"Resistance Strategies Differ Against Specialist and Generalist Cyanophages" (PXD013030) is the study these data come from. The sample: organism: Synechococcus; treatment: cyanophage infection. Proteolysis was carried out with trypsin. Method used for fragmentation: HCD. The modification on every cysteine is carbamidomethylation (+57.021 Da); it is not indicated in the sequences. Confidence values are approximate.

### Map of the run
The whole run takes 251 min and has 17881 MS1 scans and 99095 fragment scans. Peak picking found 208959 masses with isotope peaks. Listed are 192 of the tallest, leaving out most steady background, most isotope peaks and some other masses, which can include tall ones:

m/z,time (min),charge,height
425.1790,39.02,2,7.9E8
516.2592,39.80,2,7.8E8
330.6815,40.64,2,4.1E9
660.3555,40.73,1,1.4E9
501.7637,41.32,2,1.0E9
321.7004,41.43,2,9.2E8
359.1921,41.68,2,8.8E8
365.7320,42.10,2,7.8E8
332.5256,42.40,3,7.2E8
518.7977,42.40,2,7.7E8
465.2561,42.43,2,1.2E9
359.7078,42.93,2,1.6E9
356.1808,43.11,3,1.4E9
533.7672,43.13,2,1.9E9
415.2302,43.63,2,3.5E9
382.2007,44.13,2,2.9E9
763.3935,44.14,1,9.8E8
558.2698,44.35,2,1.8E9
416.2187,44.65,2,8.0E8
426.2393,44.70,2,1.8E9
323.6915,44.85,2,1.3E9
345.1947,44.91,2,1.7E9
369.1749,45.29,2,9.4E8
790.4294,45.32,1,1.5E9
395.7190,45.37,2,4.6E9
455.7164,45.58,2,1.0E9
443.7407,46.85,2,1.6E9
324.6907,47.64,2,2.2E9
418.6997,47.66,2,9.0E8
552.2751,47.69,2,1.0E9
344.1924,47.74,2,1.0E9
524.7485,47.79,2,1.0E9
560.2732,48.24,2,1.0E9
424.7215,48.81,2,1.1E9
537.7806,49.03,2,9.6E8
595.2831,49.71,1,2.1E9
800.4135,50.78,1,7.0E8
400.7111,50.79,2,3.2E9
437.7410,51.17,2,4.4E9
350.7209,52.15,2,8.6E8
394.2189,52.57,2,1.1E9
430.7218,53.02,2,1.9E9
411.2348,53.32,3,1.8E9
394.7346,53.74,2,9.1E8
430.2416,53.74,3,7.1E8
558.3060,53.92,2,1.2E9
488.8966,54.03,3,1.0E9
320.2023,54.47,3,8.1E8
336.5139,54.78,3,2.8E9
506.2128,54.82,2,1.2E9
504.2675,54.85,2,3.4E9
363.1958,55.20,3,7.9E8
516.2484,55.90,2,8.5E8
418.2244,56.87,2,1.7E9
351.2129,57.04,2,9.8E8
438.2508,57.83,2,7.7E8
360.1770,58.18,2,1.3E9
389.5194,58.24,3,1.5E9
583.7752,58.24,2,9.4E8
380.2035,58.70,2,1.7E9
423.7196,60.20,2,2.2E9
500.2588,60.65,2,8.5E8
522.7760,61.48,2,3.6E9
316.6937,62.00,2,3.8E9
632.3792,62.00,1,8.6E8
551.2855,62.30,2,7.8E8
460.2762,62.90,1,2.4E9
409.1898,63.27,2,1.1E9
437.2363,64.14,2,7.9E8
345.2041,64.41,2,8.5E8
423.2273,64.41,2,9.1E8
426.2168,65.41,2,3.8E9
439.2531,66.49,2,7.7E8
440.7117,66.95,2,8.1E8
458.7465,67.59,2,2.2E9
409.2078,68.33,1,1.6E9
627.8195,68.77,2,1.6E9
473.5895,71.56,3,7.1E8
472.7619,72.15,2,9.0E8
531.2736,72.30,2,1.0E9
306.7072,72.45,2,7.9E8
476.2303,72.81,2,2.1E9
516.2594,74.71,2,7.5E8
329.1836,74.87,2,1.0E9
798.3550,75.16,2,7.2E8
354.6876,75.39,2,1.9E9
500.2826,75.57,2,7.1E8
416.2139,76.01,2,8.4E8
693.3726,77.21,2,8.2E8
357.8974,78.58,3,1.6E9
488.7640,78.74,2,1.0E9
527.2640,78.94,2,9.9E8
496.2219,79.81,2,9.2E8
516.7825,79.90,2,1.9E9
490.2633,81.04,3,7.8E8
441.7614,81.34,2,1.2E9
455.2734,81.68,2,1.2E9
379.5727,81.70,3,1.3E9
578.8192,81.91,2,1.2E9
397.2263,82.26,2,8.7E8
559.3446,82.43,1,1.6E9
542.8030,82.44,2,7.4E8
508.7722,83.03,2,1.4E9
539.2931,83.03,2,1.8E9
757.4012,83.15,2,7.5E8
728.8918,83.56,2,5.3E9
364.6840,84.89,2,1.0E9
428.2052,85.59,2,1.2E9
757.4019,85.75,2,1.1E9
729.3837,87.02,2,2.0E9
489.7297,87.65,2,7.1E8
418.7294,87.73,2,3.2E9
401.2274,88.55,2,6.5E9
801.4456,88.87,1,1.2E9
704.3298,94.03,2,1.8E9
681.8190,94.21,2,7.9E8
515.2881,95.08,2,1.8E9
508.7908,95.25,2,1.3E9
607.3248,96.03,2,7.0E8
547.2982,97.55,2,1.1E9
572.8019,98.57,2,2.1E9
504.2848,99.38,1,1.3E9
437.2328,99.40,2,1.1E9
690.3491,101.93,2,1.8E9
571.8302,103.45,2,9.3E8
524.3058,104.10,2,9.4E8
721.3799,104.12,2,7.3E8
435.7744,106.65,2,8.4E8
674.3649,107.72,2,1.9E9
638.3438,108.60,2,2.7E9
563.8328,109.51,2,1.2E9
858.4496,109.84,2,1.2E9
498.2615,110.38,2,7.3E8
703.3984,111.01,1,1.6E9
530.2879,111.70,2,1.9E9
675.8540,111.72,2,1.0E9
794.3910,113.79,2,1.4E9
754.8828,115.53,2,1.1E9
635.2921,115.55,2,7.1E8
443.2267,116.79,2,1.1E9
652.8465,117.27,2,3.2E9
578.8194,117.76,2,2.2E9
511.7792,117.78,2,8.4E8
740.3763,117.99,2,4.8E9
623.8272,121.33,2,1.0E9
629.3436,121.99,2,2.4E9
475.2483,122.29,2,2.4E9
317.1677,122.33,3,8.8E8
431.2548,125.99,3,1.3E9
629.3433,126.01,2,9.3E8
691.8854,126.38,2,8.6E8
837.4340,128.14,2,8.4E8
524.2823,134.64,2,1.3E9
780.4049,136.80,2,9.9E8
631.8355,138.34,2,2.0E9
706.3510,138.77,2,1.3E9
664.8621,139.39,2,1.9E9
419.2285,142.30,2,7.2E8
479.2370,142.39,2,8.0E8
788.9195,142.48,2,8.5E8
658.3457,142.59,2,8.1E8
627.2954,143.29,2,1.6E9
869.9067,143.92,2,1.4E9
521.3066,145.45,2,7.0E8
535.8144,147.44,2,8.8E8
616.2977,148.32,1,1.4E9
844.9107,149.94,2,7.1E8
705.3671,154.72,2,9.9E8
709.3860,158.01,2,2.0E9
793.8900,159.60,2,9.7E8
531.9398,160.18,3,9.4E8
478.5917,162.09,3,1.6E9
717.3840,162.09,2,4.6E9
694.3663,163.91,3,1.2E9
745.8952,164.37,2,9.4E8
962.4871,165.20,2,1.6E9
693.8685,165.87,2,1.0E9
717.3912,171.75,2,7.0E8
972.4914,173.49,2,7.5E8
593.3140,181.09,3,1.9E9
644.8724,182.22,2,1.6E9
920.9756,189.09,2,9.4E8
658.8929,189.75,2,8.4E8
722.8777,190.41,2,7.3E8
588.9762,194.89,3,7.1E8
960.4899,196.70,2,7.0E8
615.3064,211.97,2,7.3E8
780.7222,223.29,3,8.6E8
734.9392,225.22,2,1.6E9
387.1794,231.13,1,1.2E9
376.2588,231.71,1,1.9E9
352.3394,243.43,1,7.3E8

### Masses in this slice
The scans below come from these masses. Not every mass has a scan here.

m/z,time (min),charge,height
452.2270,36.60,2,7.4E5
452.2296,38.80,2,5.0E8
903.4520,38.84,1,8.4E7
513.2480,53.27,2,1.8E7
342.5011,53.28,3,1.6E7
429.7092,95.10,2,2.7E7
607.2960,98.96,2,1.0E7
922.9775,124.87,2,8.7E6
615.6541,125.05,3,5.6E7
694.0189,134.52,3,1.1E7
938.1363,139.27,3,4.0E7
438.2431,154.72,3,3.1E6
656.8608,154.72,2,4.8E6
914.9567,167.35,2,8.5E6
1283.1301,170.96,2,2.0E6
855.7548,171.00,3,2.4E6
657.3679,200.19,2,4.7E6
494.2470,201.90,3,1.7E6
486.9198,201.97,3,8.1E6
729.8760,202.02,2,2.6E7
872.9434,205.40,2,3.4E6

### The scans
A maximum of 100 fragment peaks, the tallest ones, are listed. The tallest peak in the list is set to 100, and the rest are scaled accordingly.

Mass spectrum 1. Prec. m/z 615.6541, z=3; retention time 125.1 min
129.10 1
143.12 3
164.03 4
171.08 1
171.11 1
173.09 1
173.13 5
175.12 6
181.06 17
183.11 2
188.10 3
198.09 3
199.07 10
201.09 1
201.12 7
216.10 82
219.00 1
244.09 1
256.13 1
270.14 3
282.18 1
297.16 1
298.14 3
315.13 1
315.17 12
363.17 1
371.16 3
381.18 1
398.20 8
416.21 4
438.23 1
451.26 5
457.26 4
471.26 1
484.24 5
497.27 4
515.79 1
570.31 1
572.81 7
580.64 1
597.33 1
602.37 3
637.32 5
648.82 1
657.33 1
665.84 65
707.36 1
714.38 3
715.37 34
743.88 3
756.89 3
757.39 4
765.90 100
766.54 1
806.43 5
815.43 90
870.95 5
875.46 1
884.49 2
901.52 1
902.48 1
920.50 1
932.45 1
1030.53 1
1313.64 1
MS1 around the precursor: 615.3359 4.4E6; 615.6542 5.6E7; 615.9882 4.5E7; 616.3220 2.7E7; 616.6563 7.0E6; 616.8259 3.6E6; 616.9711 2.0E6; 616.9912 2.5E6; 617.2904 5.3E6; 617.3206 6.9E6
Interpreted peaks: 175.12 -> y1+, 602.37 -> y5+, 901.52 -> y8+, 451.26 -> y8++, 515.79 -> y9++, 572.81 -> y10++, 637.32 -> y11++, 665.84 -> y12++, 715.37 -> y13++, 765.90 -> y14++, 815.43 -> y15++, 216.10 -> b2+, 315.17 -> b3+, 416.21 -> b4+, 714.38 -> y6-NH3+, 884.49 -> y8-NH3+, 1313.64 -> y12-NH3+, 657.33 -> y12-NH3++, 756.89 -> y14-H2O++, 757.39 -> y14-NH3++, 806.43 -> y15-H2O++, 870.95 -> y16-NH3++, 198.09 -> b2-H2O+, 199.07 -> b2-NH3+, 297.16 -> b3-H2O+, 298.14 -> b3-NH3+, 398.20 -> b4-H2O+, 497.27 -> b5-H2O+, 188.10 -> a2+, 143.12 -> int(GI-CO), 171.11 -> int(GI), 173.13 -> int(VT-CO), 183.11 -> int(VT-H2O), 201.12 -> int(VT), 244.09 -> int(EN)
Top candidate: SQVTVGENEGIESALRR
Estimated confidence: 0.99
Competing matches: nothing close

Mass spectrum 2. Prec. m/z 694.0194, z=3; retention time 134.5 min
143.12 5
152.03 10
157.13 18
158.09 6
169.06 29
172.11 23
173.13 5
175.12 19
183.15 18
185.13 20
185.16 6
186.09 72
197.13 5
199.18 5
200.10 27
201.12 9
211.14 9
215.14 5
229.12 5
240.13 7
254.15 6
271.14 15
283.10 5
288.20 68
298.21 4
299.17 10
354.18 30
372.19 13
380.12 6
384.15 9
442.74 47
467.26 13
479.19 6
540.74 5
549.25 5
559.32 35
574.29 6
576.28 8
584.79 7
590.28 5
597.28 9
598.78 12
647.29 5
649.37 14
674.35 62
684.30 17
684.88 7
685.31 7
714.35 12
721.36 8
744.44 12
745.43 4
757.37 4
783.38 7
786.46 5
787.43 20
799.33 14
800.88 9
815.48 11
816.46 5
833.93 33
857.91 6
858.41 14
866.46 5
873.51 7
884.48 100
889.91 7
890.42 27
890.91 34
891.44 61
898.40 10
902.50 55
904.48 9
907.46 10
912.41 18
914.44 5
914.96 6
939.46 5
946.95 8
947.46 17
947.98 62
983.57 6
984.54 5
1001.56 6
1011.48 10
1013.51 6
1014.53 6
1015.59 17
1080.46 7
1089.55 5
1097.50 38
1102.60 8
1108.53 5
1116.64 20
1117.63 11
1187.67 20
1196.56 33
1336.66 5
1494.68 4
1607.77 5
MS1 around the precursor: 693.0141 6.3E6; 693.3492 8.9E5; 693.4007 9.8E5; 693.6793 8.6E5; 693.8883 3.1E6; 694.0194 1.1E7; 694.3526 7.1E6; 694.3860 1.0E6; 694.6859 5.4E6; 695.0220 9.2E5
Interpreted peaks: 175.12 -> y1+, 288.20 -> y2+, 559.32 -> y5+, 674.35 -> y6+, 787.43 -> y7+, 884.48 -> y8+, 442.74 -> y8++, 833.93 -> y16++, 891.44 -> y17++, 947.98 -> y18++, 186.09 -> b2+, 299.17 -> b3+, 714.35 -> b7+, 1097.50 -> b11+, 549.25 -> b11++, 1196.56 -> b12+, 598.78 -> b12++, 939.46 -> y18-NH3++, 169.06 -> b2-NH3+, 540.74 -> b11-NH3++, 590.28 -> b12-NH3++, 158.09 -> a2+, 183.15 -> int(PL-CO), 197.13 -> int(VP), 201.12 -> int(LD-CO), 211.14 -> int(PL), 229.12 -> int(LD), 384.15 -> int(PGND), 597.28 -> int(PLN[+0.9840]GVD)
Top candidate: GQLDGSRPGNDVPLN[+0.9840]GVDLR
Estimated confidence: 0.99
Competing matches: nothing close

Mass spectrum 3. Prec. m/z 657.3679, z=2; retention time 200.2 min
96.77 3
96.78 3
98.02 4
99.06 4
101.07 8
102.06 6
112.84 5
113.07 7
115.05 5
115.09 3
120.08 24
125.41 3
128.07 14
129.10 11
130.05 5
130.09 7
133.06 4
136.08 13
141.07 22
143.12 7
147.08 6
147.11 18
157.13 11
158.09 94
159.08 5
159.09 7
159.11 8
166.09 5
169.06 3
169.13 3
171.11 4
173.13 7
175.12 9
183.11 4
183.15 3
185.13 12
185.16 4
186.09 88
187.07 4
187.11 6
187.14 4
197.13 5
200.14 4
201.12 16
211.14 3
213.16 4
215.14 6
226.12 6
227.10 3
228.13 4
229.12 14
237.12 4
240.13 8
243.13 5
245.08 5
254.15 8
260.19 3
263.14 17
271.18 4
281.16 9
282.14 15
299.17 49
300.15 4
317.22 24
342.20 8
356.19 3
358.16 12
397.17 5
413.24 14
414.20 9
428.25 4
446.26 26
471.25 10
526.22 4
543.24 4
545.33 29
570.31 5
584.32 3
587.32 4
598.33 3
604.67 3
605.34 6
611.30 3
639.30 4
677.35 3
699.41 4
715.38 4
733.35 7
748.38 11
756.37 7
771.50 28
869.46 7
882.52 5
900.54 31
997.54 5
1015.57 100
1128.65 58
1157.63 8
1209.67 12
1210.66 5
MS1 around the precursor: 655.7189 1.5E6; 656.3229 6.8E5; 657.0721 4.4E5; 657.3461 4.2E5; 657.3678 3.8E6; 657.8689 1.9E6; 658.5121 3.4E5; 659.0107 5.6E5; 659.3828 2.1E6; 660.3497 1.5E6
Interpreted peaks: 147.11 -> y1+, 260.19 -> y2+, 317.22 -> y3+, 446.26 -> y4+, 545.33 -> y5+, 771.50 -> y7+, 900.54 -> y8+, 1015.57 -> y9+, 1128.65 -> y10+, 186.09 -> b2+, 299.17 -> b3+, 414.20 -> b4+, 543.24 -> b5+, 129.10 -> y1-H2O+, 130.09 -> y1-NH3+, 428.25 -> y4-H2O+, 169.06 -> b2-NH3+, 281.16 -> b3-H2O+, 282.14 -> b3-NH3+, 397.17 -> b4-NH3+, 526.22 -> b5-NH3+, 639.30 -> b6-NH3+, 158.09 -> a2+, 271.18 -> a3+, 143.12 -> int(GI-CO), 157.13 -> int(AL-CO), 159.08 -> int(EG-CO), 171.11 -> int(GI), 185.13 -> int(AL), 185.16 -> int(LV-CO), 187.07 -> int(EG), 201.12 -> int(LD-CO), 213.16 -> int(LV), 215.14 -> int(EL-CO), 229.12 -> int(LD), 243.13 -> int(EL), 245.08 -> int(DE), 300.15 -> int(ALD), 342.20 -> int(LVE), 358.16 -> int(LDE), 471.25 -> int(LDEL), 102.06 -> immonium E
Top candidate: NALDELLVEGIK
Estimated confidence: 0.99
Competing matches: nothing close

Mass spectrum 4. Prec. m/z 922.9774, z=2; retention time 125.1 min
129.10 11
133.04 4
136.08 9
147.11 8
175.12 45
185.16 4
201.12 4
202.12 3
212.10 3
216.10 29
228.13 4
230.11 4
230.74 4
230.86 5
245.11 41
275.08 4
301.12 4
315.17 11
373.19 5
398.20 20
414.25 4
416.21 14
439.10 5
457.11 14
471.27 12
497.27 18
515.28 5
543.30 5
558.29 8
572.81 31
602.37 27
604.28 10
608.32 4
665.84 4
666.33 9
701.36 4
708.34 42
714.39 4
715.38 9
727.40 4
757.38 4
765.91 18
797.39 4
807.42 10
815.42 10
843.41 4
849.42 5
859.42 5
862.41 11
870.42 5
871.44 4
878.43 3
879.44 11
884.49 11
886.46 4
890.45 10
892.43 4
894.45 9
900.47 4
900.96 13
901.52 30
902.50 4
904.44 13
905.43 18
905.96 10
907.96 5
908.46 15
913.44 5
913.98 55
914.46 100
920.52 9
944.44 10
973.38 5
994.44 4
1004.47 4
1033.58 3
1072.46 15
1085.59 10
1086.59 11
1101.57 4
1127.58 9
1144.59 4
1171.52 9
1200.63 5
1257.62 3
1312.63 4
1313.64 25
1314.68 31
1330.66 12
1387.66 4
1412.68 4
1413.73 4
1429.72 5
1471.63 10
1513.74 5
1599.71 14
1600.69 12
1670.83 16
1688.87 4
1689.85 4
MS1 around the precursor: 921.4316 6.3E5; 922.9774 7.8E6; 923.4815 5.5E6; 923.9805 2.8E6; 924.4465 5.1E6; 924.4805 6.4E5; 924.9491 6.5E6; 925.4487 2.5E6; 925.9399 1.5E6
Same neutral mass as scan 1, at another charge and at about the same time. Recurring here: scan 1's y1+, y5+, y8+, y10++, y12++, y13++, y14++ and y15++.
Interpreted peaks: 175.12 -> y1+, 602.37 -> y5+, 901.52 -> y8+, 1144.59 -> y10+, 572.81 -> y10++, 1330.66 -> y12+, 665.84 -> y12++, 1429.72 -> y13+, 715.38 -> y13++, 765.91 -> y14++, 815.42 -> y15++, 216.10 -> b2+, 315.17 -> b3+, 416.21 -> b4+, 515.28 -> b5+, 701.36 -> b7+, 944.44 -> b9+, 1670.83 -> b16+, 714.39 -> y6-NH3+, 884.49 -> y8-NH3+, 1127.58 -> y10-NH3+, 1313.64 -> y12-NH3+, 1513.74 -> y14-NH3+, 757.38 -> y14-NH3++, 398.20 -> b4-H2O+, 497.27 -> b5-H2O+, 797.39 -> b8-H2O+, 1312.63 -> b13-H2O+, 913.98 -> prec-H2O++, 914.46 -> prec-NH3++, 201.12 -> int(VT), 228.13 -> int(QV), 301.12 -> int(GEN)
Top candidate: SQVTVGENEGIESALRR
Estimated confidence: 0.99
Competing matches: nothing close

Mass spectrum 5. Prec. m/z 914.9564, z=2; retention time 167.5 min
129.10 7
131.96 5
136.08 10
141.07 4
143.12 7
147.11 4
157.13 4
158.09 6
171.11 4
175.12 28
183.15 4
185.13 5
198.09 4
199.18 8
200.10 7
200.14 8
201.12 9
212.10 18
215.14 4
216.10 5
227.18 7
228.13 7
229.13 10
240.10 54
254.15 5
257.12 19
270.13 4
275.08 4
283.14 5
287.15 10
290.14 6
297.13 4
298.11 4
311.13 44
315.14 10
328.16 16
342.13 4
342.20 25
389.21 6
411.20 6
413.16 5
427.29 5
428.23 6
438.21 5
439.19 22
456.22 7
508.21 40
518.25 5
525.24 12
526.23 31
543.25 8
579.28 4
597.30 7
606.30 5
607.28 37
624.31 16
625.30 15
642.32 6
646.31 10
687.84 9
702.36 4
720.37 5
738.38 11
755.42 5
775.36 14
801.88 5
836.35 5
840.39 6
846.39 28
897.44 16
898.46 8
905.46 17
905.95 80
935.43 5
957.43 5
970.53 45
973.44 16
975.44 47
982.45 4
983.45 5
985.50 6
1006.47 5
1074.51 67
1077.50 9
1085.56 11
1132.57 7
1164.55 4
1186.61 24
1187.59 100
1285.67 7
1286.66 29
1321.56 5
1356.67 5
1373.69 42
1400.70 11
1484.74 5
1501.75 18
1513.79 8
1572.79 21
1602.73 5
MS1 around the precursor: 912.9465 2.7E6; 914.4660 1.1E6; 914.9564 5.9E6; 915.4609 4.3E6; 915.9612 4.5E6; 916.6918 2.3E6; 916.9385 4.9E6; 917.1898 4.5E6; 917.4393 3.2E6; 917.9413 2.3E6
Interpreted peaks: none made
Top candidate: not identified

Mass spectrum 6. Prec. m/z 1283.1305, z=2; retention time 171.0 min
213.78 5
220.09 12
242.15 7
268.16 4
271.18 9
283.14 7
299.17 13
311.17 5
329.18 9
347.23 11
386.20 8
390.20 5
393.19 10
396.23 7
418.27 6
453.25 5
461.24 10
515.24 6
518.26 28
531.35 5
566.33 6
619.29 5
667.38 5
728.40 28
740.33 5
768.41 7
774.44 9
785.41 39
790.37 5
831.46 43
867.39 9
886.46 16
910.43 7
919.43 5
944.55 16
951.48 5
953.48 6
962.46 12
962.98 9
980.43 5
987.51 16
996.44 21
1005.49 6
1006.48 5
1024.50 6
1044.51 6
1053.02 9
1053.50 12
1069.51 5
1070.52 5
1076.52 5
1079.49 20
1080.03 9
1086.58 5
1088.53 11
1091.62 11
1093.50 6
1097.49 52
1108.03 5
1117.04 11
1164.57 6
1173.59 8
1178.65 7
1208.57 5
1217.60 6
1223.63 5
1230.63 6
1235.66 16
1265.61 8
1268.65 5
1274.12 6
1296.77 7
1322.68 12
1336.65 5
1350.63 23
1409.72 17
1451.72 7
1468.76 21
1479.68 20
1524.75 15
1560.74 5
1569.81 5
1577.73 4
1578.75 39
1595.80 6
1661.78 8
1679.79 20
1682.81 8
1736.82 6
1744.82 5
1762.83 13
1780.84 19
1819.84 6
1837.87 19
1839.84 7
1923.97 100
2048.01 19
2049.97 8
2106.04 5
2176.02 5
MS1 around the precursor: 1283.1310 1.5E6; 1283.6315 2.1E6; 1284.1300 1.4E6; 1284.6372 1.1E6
Interpreted peaks: 220.09 -> y2+, 390.20 -> y4+, 461.24 -> y5+, 518.26 -> y6+, 728.40 -> y8+, 785.41 -> y9+, 886.46 -> y10+, 987.51 -> y11+, 1086.58 -> y12+, 1468.76 -> y16+, 1569.81 -> y17+, 393.19 -> b4+, 619.29 -> b6+, 996.44 -> b9+, 1097.49 -> b10+, 1350.63 -> b13+, 1479.68 -> b14+, 740.33 -> b14++, 1578.75 -> b15+, 1679.79 -> b16+, 1780.84 -> b17+, 1837.87 -> b18+, 919.43 -> b18++, 2048.01 -> b20+, 1024.50 -> b20++, 1053.02 -> b21++, 1088.53 -> b22++, 1117.04 -> b23++, 1173.59 -> b24++, 1079.49 -> b10-H2O+, 1560.74 -> b15-H2O+, 1661.78 -> b16-H2O+, 1762.83 -> b17-H2O+, 1819.84 -> b18-H2O+, 910.43 -> b18-H2O++, 1108.03 -> b23-H2O++, 1164.57 -> b24-H2O++, 1274.12 -> prec-H2O++, 242.15 -> int(LGA), 268.16 -> int(GPL), 299.17 -> int(LGAG), 329.18 -> int(AGIS), 396.23 -> int(PLGAG)
Top candidate: TPGHPETFETPGVEVTTGPLGAGISN
Estimated confidence: 0.99
Competing matches: nothing close

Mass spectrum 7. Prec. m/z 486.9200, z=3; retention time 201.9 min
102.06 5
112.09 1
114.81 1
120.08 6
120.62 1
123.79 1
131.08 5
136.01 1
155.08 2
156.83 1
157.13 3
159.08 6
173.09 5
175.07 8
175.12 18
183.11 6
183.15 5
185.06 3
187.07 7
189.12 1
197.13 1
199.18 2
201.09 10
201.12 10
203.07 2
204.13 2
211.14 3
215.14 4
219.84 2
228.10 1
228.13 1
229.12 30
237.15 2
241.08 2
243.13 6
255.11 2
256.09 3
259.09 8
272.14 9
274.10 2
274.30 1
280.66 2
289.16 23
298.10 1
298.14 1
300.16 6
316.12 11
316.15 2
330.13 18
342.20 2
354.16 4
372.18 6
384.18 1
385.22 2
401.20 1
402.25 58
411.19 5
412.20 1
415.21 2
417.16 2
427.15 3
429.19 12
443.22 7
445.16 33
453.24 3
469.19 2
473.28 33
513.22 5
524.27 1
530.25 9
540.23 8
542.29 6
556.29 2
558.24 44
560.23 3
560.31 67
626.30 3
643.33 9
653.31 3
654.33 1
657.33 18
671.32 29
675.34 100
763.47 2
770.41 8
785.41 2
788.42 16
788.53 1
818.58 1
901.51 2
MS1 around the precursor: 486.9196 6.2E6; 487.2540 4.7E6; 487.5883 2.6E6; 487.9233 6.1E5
Interpreted peaks: 175.12 -> y1+, 289.16 -> y2+, 402.25 -> y3+, 473.28 -> y4+, 237.15 -> y4++, 560.31 -> y5+, 280.66 -> y5++, 675.34 -> y6+, 901.51 -> y8+, 229.12 -> b2+, 300.16 -> b3+, 429.19 -> b4+, 558.24 -> b5+, 671.32 -> b6+, 272.14 -> y2-NH3+, 385.22 -> y3-NH3+, 657.33 -> y6-H2O+, 411.19 -> b4-H2O+, 540.23 -> b5-H2O+, 653.31 -> b6-H2O+, 201.12 -> a2+, 401.20 -> a4+, 530.25 -> a5+, 643.33 -> a6+, 131.08 -> int(SA-CO), 159.08 -> int(SA), 173.09 -> int(AE-CO), 175.07 -> int(DS-CO), 185.06 -> int(DS-H2O), 187.07 -> int(DA), 201.09 -> int(AE), 203.07 -> int(DS), 215.14 -> int(EL-CO), 228.13 -> int(IN), 241.08 -> int(EE-H2O), 243.13 -> int(EL), 256.09 -> int(DSA-H2O), 259.09 -> int(EE), 274.10 -> int(DSA), 298.10 -> int(DAE-H2O), 298.14 -> int(LDS-H2O), 316.12 -> int(DAE), 316.15 -> int(LDS), 330.13 -> int(AEE), 342.20 -> int(LLD), 354.16 -> int(EEL-H2O), 372.18 -> int(EEL), 443.22 -> int(AEEL), 445.16 -> int(DAEE), 102.06 -> immonium E, 112.09 -> immonium R-NH3
Top candidate: IDAEELLDSAINR
Estimated confidence: 0.99
Competing matches: nothing close

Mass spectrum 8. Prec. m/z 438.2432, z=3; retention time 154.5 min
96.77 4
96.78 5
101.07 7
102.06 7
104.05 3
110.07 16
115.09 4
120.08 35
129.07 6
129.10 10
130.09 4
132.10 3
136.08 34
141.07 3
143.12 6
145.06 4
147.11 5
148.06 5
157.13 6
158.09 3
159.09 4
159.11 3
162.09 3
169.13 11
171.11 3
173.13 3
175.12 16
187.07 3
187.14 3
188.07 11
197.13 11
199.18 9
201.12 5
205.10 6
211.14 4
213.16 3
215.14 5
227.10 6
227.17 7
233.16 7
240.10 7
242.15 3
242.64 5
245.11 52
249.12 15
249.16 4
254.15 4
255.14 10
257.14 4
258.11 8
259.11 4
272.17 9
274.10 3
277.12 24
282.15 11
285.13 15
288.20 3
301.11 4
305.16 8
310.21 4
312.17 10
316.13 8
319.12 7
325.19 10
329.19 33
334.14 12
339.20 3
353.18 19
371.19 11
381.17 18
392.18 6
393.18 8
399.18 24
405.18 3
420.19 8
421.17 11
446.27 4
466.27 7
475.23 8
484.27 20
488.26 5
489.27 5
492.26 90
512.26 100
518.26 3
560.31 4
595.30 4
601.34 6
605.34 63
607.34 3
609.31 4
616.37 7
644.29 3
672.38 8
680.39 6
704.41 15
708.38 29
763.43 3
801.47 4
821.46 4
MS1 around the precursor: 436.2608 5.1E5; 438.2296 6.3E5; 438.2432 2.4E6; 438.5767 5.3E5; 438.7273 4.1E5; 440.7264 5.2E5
Interpreted peaks: 175.12 -> y1+, 272.17 -> y2+, 329.19 -> y3+, 492.26 -> y4+, 605.34 -> y5+, 704.41 -> y6+, 801.47 -> y7+, 285.13 -> b2+, 399.18 -> b3+, 512.26 -> b4+, 609.31 -> b5+, 305.16 -> b5++, 708.38 -> b6+, 821.46 -> b7+, 158.09 -> y1-NH3+, 255.14 -> y2-NH3+, 312.17 -> y3-NH3+, 475.23 -> y4-NH3+, 381.17 -> b3-H2O+, 257.14 -> a2+, 484.27 -> a4+, 680.39 -> a6+, 169.13 -> int(PV-CO), 197.13 -> int(PV), 211.14 -> int(IP), 213.16 -> int(VI), 310.21 -> int(IPV), 325.19 -> int(NIP), 110.07 -> immonium H, 120.08 -> immonium F, 136.08 -> immonium Y
Top candidate: HFNIPVIYGPR
Estimated confidence: 0.99
Competing matches: nothing close

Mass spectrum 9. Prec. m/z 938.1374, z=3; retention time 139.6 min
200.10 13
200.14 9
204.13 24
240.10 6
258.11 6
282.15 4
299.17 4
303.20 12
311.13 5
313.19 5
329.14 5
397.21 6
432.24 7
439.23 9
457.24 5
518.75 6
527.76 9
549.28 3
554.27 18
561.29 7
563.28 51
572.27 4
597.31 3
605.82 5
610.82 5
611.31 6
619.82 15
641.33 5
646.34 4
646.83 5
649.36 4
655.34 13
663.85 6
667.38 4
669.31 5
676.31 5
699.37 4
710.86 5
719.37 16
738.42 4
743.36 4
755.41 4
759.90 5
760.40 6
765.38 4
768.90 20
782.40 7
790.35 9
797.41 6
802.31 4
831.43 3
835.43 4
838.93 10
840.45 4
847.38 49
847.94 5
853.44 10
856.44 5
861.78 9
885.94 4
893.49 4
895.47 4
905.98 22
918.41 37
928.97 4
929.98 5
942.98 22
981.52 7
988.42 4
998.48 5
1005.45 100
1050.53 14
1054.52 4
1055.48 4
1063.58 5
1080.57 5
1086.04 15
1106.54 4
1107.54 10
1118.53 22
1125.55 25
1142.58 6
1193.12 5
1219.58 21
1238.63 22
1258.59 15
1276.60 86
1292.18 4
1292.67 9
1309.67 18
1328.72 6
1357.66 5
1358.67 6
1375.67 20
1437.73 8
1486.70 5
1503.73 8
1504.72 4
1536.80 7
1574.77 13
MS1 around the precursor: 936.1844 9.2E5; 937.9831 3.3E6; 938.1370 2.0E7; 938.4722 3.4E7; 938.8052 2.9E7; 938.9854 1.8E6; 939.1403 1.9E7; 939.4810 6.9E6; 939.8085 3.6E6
Interpreted peaks: 204.13 -> y2+, 303.20 -> y3+, 432.24 -> y4+, 561.29 -> y5+, 676.31 -> y6+, 790.35 -> y7+, 847.38 -> y8+, 918.41 -> y9+, 1005.45 -> y10+, 1118.53 -> y11+, 1219.58 -> y12+, 1276.60 -> y13+, 1375.67 -> y14+, 1503.73 -> y15+, 1574.77 -> y16+, 258.11 -> b2+, 329.14 -> b3+, 457.24 -> b4+, 667.38 -> b6+, 738.42 -> b7+, 853.44 -> b8+, 1054.52 -> b10+, 527.76 -> b10++, 1125.55 -> b11+, 563.28 -> b11++, 1238.63 -> b12+, 619.82 -> b12++, 1309.67 -> b13+, 655.34 -> b13++, 1437.73 -> b14+, 719.37 -> b14++, 1536.80 -> b15+, 768.90 -> b15++, 797.41 -> b16++, 847.94 -> b17++, 988.42 -> y10-NH3+, 1258.59 -> y13-H2O+, 1357.66 -> y14-H2O+, 1486.70 -> y15-NH3+, 743.36 -> y15-H2O++, 240.10 -> b2-H2O+, 311.13 -> b3-H2O+, 439.23 -> b4-H2O+, 649.36 -> b6-H2O+, 835.43 -> b8-H2O+, 518.75 -> b10-H2O++, 1107.54 -> b11-H2O+, 554.27 -> b11-H2O++, 610.82 -> b12-H2O++, 646.34 -> b13-H2O++, 646.83 -> b13-NH3++, 710.86 -> b14-NH3++, 759.90 -> b15-H2O++, 760.40 -> b15-NH3++, 838.93 -> b17-H2O++, 895.47 -> b18-H2O++, 200.10 -> int(QA), 200.14 -> int(AK), 299.17 -> int(NAI), 313.19 -> int(IAQ), 397.21 -> int(PIAD), 611.31 -> b12-H2O++ 13C, 1358.67 -> y14-H2O+ 13C
Top candidate: EQAKPIADSNAIAQVGTISAGNDEEVGK
Estimated confidence: 0.99
Competing matches: nothing close

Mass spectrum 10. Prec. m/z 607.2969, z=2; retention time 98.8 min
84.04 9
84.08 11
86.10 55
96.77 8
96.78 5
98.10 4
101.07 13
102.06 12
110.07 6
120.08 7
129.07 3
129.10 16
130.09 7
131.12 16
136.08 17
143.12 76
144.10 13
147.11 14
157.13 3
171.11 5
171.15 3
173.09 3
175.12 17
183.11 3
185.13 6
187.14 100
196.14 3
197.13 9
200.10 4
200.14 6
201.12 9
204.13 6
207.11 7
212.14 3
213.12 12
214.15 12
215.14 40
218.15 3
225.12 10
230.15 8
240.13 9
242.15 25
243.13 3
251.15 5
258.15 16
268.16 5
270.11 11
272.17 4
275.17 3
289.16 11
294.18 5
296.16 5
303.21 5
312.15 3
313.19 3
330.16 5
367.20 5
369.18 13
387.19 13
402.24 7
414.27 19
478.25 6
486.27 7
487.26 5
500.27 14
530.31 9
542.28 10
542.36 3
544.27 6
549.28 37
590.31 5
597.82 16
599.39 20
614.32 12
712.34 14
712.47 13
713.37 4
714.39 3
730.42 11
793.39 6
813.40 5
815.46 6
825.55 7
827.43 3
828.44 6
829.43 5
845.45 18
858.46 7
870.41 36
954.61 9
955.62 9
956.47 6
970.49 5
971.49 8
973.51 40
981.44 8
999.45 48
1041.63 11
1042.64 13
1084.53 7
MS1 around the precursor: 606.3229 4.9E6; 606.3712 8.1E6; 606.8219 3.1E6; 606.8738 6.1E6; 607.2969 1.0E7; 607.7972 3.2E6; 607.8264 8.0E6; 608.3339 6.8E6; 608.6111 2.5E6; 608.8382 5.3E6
Interpreted peaks: 175.12 -> y1+, 549.28 -> y4+, 712.34 -> y5+, 870.41 -> y7+, 999.45 -> y8+, 215.14 -> b2+, 981.44 -> y8-H2O+, 197.13 -> b2-H2O+, 187.14 -> a2+, 84.04 -> immonium E-H2O, 86.10 -> immonium L/I, 102.06 -> immonium E, 136.08 -> immonium Y
Top candidate: TLEGTYPNYR
Estimated confidence: 0.99
Competing matches: nothing close
Looks chimeric with: LQQDSIQLGGR [z=2] - 242.15 -> b2+, 289.16 -> y3+, 402.24 -> y4+, 530.31 -> y5+, 730.42 -> y7+, 845.45 -> y8+, 973.51 -> y9+

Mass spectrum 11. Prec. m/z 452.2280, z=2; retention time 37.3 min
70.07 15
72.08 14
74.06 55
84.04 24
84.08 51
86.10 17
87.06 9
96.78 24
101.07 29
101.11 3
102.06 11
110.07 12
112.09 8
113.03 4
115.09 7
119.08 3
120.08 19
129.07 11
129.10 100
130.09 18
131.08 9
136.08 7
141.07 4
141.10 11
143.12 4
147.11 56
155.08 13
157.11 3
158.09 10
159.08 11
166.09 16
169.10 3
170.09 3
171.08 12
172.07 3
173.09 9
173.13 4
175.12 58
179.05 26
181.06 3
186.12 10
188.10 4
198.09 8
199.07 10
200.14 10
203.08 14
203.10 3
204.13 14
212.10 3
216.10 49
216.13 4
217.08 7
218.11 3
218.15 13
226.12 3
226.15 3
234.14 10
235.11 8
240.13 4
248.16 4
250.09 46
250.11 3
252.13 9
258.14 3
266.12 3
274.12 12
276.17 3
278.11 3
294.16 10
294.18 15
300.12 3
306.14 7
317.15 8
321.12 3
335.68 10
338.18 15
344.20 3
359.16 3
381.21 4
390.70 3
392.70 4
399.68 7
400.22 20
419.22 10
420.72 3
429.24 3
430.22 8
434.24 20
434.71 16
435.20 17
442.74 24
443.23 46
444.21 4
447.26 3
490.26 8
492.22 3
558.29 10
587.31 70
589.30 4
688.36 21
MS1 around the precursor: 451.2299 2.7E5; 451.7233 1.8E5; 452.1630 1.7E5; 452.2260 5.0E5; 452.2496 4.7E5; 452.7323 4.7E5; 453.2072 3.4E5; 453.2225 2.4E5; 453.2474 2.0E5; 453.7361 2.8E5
Interpreted peaks: 147.11 -> y1+, 218.15 -> y2+, 419.22 -> y5+, 490.26 -> y6+, 587.31 -> y7+, 294.16 -> y7++, 688.36 -> y8+, 216.10 -> b2+, 317.15 -> b3+, 129.10 -> y1-H2O+, 130.09 -> y1-NH3+, 200.14 -> y2-H2O+, 258.14 -> y3-NH3+, 335.68 -> y8-H2O++, 392.70 -> y9-H2O++, 198.09 -> b2-H2O+, 199.07 -> b2-NH3+, 300.12 -> b3-NH3+, 74.06 -> a1+, 188.10 -> a2+, 443.23 -> prec-H2O++, 70.07 -> immonium P, 84.08 -> immonium K-NH3, 87.06 -> immonium N, 101.11 -> immonium K
Top candidate: TNTPASGGAK
Estimated confidence: 0.99
Competing matches: nothing close

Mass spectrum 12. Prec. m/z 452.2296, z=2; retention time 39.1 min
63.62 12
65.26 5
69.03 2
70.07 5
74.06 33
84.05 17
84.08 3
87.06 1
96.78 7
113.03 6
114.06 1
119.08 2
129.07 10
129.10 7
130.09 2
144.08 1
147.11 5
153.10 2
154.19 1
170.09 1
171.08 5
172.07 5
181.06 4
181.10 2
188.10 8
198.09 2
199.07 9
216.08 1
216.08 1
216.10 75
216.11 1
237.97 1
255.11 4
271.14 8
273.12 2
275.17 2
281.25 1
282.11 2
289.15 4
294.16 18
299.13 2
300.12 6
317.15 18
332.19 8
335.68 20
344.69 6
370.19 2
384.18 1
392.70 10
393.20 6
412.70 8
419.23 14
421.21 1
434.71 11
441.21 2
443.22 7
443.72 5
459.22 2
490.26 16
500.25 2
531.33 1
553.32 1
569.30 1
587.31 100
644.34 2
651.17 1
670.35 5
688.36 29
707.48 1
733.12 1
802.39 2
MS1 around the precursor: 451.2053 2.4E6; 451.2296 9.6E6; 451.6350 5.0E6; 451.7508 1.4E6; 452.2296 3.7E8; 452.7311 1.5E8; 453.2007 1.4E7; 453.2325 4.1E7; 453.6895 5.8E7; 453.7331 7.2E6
Same precursor as scan 11, but 2 min later. Shared peaks include that scan's b2+, b3+, y1+, y5+, y6+, y7+, y7++ and y8+.
Interpreted peaks: 147.11 -> y1+, 275.17 -> y3+, 332.19 -> y4+, 419.23 -> y5+, 490.26 -> y6+, 587.31 -> y7+, 294.16 -> y7++, 688.36 -> y8+, 344.69 -> y8++, 216.10 -> b2+, 317.15 -> b3+, 129.10 -> y1-H2O+, 130.09 -> y1-NH3+, 569.30 -> y7-H2O+, 670.35 -> y8-H2O+, 335.68 -> y8-H2O++, 392.70 -> y9-H2O++, 393.20 -> y9-NH3++, 198.09 -> b2-H2O+, 199.07 -> b2-NH3+, 299.13 -> b3-H2O+, 300.12 -> b3-NH3+, 74.06 -> a1+, 188.10 -> a2+, 289.15 -> a3+, 443.22 -> prec-H2O++, 443.72 -> prec-NH3++, 129.07 -> int(GA), 273.12 -> int(ASGG), 441.21 -> int(PASGGA), 70.07 -> immonium P, 84.08 -> immonium K-NH3, 87.06 -> immonium N
Top candidate: TNTPASGGAK
Estimated confidence: 0.99
Competing matches: nothing close

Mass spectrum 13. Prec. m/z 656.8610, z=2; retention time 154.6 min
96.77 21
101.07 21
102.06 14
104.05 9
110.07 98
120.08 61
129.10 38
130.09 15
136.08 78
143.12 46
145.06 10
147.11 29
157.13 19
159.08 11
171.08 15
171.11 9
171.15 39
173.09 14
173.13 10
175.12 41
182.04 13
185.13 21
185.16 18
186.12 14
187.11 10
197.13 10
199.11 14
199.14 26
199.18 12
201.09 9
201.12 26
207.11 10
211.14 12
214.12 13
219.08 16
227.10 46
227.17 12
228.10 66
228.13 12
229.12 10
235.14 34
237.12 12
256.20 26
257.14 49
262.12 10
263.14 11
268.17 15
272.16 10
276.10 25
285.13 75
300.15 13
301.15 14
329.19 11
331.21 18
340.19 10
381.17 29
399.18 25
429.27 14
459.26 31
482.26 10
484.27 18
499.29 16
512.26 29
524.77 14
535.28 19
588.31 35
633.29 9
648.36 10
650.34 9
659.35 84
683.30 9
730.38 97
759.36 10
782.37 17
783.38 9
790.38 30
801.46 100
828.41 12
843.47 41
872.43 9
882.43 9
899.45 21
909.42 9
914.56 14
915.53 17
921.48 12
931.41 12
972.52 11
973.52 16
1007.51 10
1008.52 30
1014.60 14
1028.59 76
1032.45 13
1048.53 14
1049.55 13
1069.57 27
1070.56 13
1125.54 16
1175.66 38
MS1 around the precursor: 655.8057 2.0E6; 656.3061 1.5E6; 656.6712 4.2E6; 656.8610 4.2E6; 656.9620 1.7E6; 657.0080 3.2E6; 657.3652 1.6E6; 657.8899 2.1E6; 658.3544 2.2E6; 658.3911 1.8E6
Same neutral mass as scan 8, in a different charge state and at about the same time. The peaks in common include that scan's b2+, b3+, b4+, y1+, y3+ and y7+.
Interpreted peaks: 175.12 -> y1+, 329.19 -> y3+, 801.46 -> y7+, 1028.59 -> y9+, 1175.66 -> y10+, 285.13 -> b2+, 399.18 -> b3+, 512.26 -> b4+, 588.31 -> y5-NH3+, 381.17 -> b3-H2O+, 257.14 -> a2+, 484.27 -> a4+, 110.07 -> immonium H, 120.08 -> immonium F, 136.08 -> immonium Y
Top candidate: HFNIPVIYGPR
Estimated confidence: 0.99
Competing matches: nothing close
Looks chimeric with: VVSVNVDDAPEIAAEQGVR [z=3] - 199.14 -> b2+, 331.21 -> y3+, 459.26 -> y4+, 659.35 -> y6+, 730.38 -> y7+, 828.41 -> b8+, 843.47 -> y8+, 899.45 -> b9+, 972.52 -> y9+, 1069.57 -> y10+, 1125.54 -> b11+

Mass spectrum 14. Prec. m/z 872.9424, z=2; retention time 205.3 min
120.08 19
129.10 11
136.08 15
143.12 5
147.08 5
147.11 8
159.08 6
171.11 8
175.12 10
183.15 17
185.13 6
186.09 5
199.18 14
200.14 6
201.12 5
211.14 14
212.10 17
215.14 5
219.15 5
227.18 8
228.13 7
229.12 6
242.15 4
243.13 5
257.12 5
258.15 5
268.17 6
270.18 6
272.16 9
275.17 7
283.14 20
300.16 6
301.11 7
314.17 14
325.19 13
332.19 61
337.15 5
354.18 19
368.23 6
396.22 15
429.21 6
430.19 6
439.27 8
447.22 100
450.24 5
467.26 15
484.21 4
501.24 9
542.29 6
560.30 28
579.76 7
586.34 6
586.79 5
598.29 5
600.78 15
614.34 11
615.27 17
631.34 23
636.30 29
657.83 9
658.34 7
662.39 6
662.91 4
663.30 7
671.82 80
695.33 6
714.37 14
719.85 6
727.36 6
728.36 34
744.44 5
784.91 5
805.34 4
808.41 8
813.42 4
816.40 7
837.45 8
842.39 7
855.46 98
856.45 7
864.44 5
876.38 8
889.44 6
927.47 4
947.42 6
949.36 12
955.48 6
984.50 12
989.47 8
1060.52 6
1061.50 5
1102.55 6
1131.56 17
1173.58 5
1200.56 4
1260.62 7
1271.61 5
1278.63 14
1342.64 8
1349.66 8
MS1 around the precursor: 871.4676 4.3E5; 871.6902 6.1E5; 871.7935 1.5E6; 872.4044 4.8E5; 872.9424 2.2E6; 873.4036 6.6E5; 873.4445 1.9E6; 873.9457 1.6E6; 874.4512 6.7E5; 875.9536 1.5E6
Interpreted peaks: 927.47 -> y10+, 984.50 -> y11+, 1131.56 -> y12+, 1278.63 -> y13+, 1349.66 -> y14+, 816.40 -> y17++, 211.14 -> b2+, 325.19 -> b3+, 396.22 -> b4+, 467.26 -> b5+, 614.34 -> b6+, 1200.56 -> b12+, 600.78 -> b12++, 1271.61 -> b13+, 636.30 -> b13++, 1342.64 -> b14+, 671.82 -> b14++, 728.36 -> b15++, 784.91 -> b16++, 813.42 -> b17++, 159.08 -> y2-H2O+, 272.16 -> y3-H2O+, 1260.62 -> y13-H2O+, 450.24 -> b5-NH3+, 989.47 -> b10-NH3+, 663.30 -> b14-NH3++, 719.85 -> b15-NH3++, 183.15 -> a2+, 368.23 -> a4+, 439.27 -> a5+, 586.34 -> a6+, 864.44 -> prec-NH3++, 257.12 -> int(NAA), 283.14 -> int(PNA), 354.18 -> int(PNAA), 501.24 -> int(PNAAF), 120.08 -> immonium F
Top candidate: LPNAAFFGGMGHAALLGT
Estimated confidence: 0.99
Competing matches: nothing close

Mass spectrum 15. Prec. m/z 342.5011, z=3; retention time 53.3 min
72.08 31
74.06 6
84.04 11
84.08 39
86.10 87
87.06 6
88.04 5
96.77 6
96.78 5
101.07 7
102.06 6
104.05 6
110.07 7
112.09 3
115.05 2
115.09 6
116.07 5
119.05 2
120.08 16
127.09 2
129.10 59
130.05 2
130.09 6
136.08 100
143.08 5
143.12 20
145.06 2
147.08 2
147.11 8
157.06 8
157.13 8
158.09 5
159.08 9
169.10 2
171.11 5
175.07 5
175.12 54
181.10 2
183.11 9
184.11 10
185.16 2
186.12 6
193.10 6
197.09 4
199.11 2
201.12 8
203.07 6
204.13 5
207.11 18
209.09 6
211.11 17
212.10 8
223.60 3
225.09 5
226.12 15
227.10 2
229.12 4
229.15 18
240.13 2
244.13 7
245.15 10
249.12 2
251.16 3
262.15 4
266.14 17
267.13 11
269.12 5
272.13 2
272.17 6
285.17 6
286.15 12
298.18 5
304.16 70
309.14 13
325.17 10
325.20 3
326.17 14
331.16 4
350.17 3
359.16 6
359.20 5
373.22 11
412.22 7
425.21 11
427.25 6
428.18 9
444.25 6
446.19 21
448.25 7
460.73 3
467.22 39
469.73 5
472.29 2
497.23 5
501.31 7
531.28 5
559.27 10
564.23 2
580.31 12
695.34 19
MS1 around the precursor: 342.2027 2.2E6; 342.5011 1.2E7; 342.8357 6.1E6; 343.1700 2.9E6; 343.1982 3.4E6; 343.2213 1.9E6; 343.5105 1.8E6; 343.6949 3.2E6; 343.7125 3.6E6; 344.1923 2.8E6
Interpreted peaks: 175.12 -> y1+, 304.16 -> y2+, 467.22 -> y3+, 580.31 -> y4+, 695.34 -> y5+, 412.22 -> y6++, 469.73 -> y7++, 203.07 -> b2+, 331.16 -> b3+, 446.19 -> b4+, 223.60 -> b4++, 559.27 -> b5+, 158.09 -> y1-NH3+, 286.15 -> y2-H2O+, 460.73 -> y7-H2O++, 428.18 -> b4-H2O+, 175.07 -> a2+, 531.28 -> a5+, 201.12 -> int(DL-CO), 229.12 -> int(DL), 244.13 -> int(DK), 359.16 -> int(DKD), 84.04 -> immonium E-H2O, 84.08 -> immonium K-NH3, 86.10 -> immonium L/I, 88.04 -> immonium D, 102.06 -> immonium E, 112.09 -> immonium R-NH3, 136.08 -> immonium Y
Top candidate: SDKDLYER
Estimated confidence: 0.99
Competing matches: nothing close

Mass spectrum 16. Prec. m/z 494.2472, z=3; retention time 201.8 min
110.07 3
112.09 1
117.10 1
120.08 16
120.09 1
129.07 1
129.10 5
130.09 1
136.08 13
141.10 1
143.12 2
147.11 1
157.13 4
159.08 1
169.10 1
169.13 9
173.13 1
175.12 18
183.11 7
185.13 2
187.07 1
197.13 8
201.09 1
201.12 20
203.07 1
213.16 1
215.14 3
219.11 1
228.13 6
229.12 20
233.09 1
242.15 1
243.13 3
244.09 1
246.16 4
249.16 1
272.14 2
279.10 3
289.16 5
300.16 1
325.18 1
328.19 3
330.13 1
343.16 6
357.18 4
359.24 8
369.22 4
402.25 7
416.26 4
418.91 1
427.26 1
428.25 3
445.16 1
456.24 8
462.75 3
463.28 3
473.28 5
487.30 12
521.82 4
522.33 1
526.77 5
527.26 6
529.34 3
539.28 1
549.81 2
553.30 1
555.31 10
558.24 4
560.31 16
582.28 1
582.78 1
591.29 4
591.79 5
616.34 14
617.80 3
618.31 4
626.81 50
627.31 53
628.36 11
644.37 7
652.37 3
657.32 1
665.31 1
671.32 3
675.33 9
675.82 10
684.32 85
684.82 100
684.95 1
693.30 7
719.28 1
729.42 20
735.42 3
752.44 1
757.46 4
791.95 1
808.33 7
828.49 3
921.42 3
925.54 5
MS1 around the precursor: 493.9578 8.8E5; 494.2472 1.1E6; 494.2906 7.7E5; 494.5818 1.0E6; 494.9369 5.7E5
Against scan 7, this peptide measures about 21.98 Da heavier. Shared peaks include that scan's b2+, b3+, y1+, y2+, y3+, y4+, y5+ and y6+. Shifted by that mass: that scan's b6+ to 693.30.
Interpreted peaks: 175.12 -> y1+, 289.16 -> y2+, 402.25 -> y3+, 473.28 -> y4+, 560.31 -> y5+, 675.33 -> y6+, 526.77 -> y9++, 591.29 -> y10++, 626.81 -> y11++, 684.32 -> y12++, 229.12 -> b2+, 300.16 -> b3+, 693.30 -> b6+, 921.42 -> b8+, 272.14 -> y2-NH3+, 657.32 -> y6-H2O+, 582.28 -> y10-H2O++, 582.78 -> y10-NH3++, 617.80 -> y11-H2O++, 675.82 -> y12-NH3++, 201.12 -> a2+, 665.31 -> a6+, 112.09 -> immonium R-NH3, 591.79 -> y10++ 13C, 627.31 -> y11++ 13C, 684.82 -> y12++ 13C
Top candidate: IDAEELLDSAINR plus a sodium ion in place of a proton (+21.982 Da), site not determined
Estimated confidence: 0.90
Competing matches: nothing close

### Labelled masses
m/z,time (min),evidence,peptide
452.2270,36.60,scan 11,TNTPASGGAK
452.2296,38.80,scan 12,TNTPASGGAK
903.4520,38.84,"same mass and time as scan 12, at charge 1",TNTPASGGAK
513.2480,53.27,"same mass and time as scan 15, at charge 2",SDKDLYER
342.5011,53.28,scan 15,SDKDLYER
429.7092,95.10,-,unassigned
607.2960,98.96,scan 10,TLEGTYPNYR
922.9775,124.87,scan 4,SQVTVGENEGIESALRR
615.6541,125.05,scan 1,SQVTVGENEGIESALRR
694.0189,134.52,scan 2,GQLDGSRPGNDVPLN[+0.9840]GVDLR
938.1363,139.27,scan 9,EQAKPIADSNAIAQVGTISAGNDEEVGK
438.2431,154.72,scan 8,HFNIPVIYGPR
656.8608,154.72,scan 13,HFNIPVIYGPR
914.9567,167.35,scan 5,unassigned
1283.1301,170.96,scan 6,TPGHPETFETPGVEVTTGPLGAGISN
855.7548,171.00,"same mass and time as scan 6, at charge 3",TPGHPETFETPGVEVTTGPLGAGISN
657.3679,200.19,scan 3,NALDELLVEGIK
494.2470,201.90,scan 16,IDAEELLDSAINR with a sodium ion in place of a proton (+21.982 Da) (unlocalised)
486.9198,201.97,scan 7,IDAEELLDSAINR
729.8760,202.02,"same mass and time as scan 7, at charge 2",IDAEELLDSAINR
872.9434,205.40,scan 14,LPNAAFFGGMGHAALLGT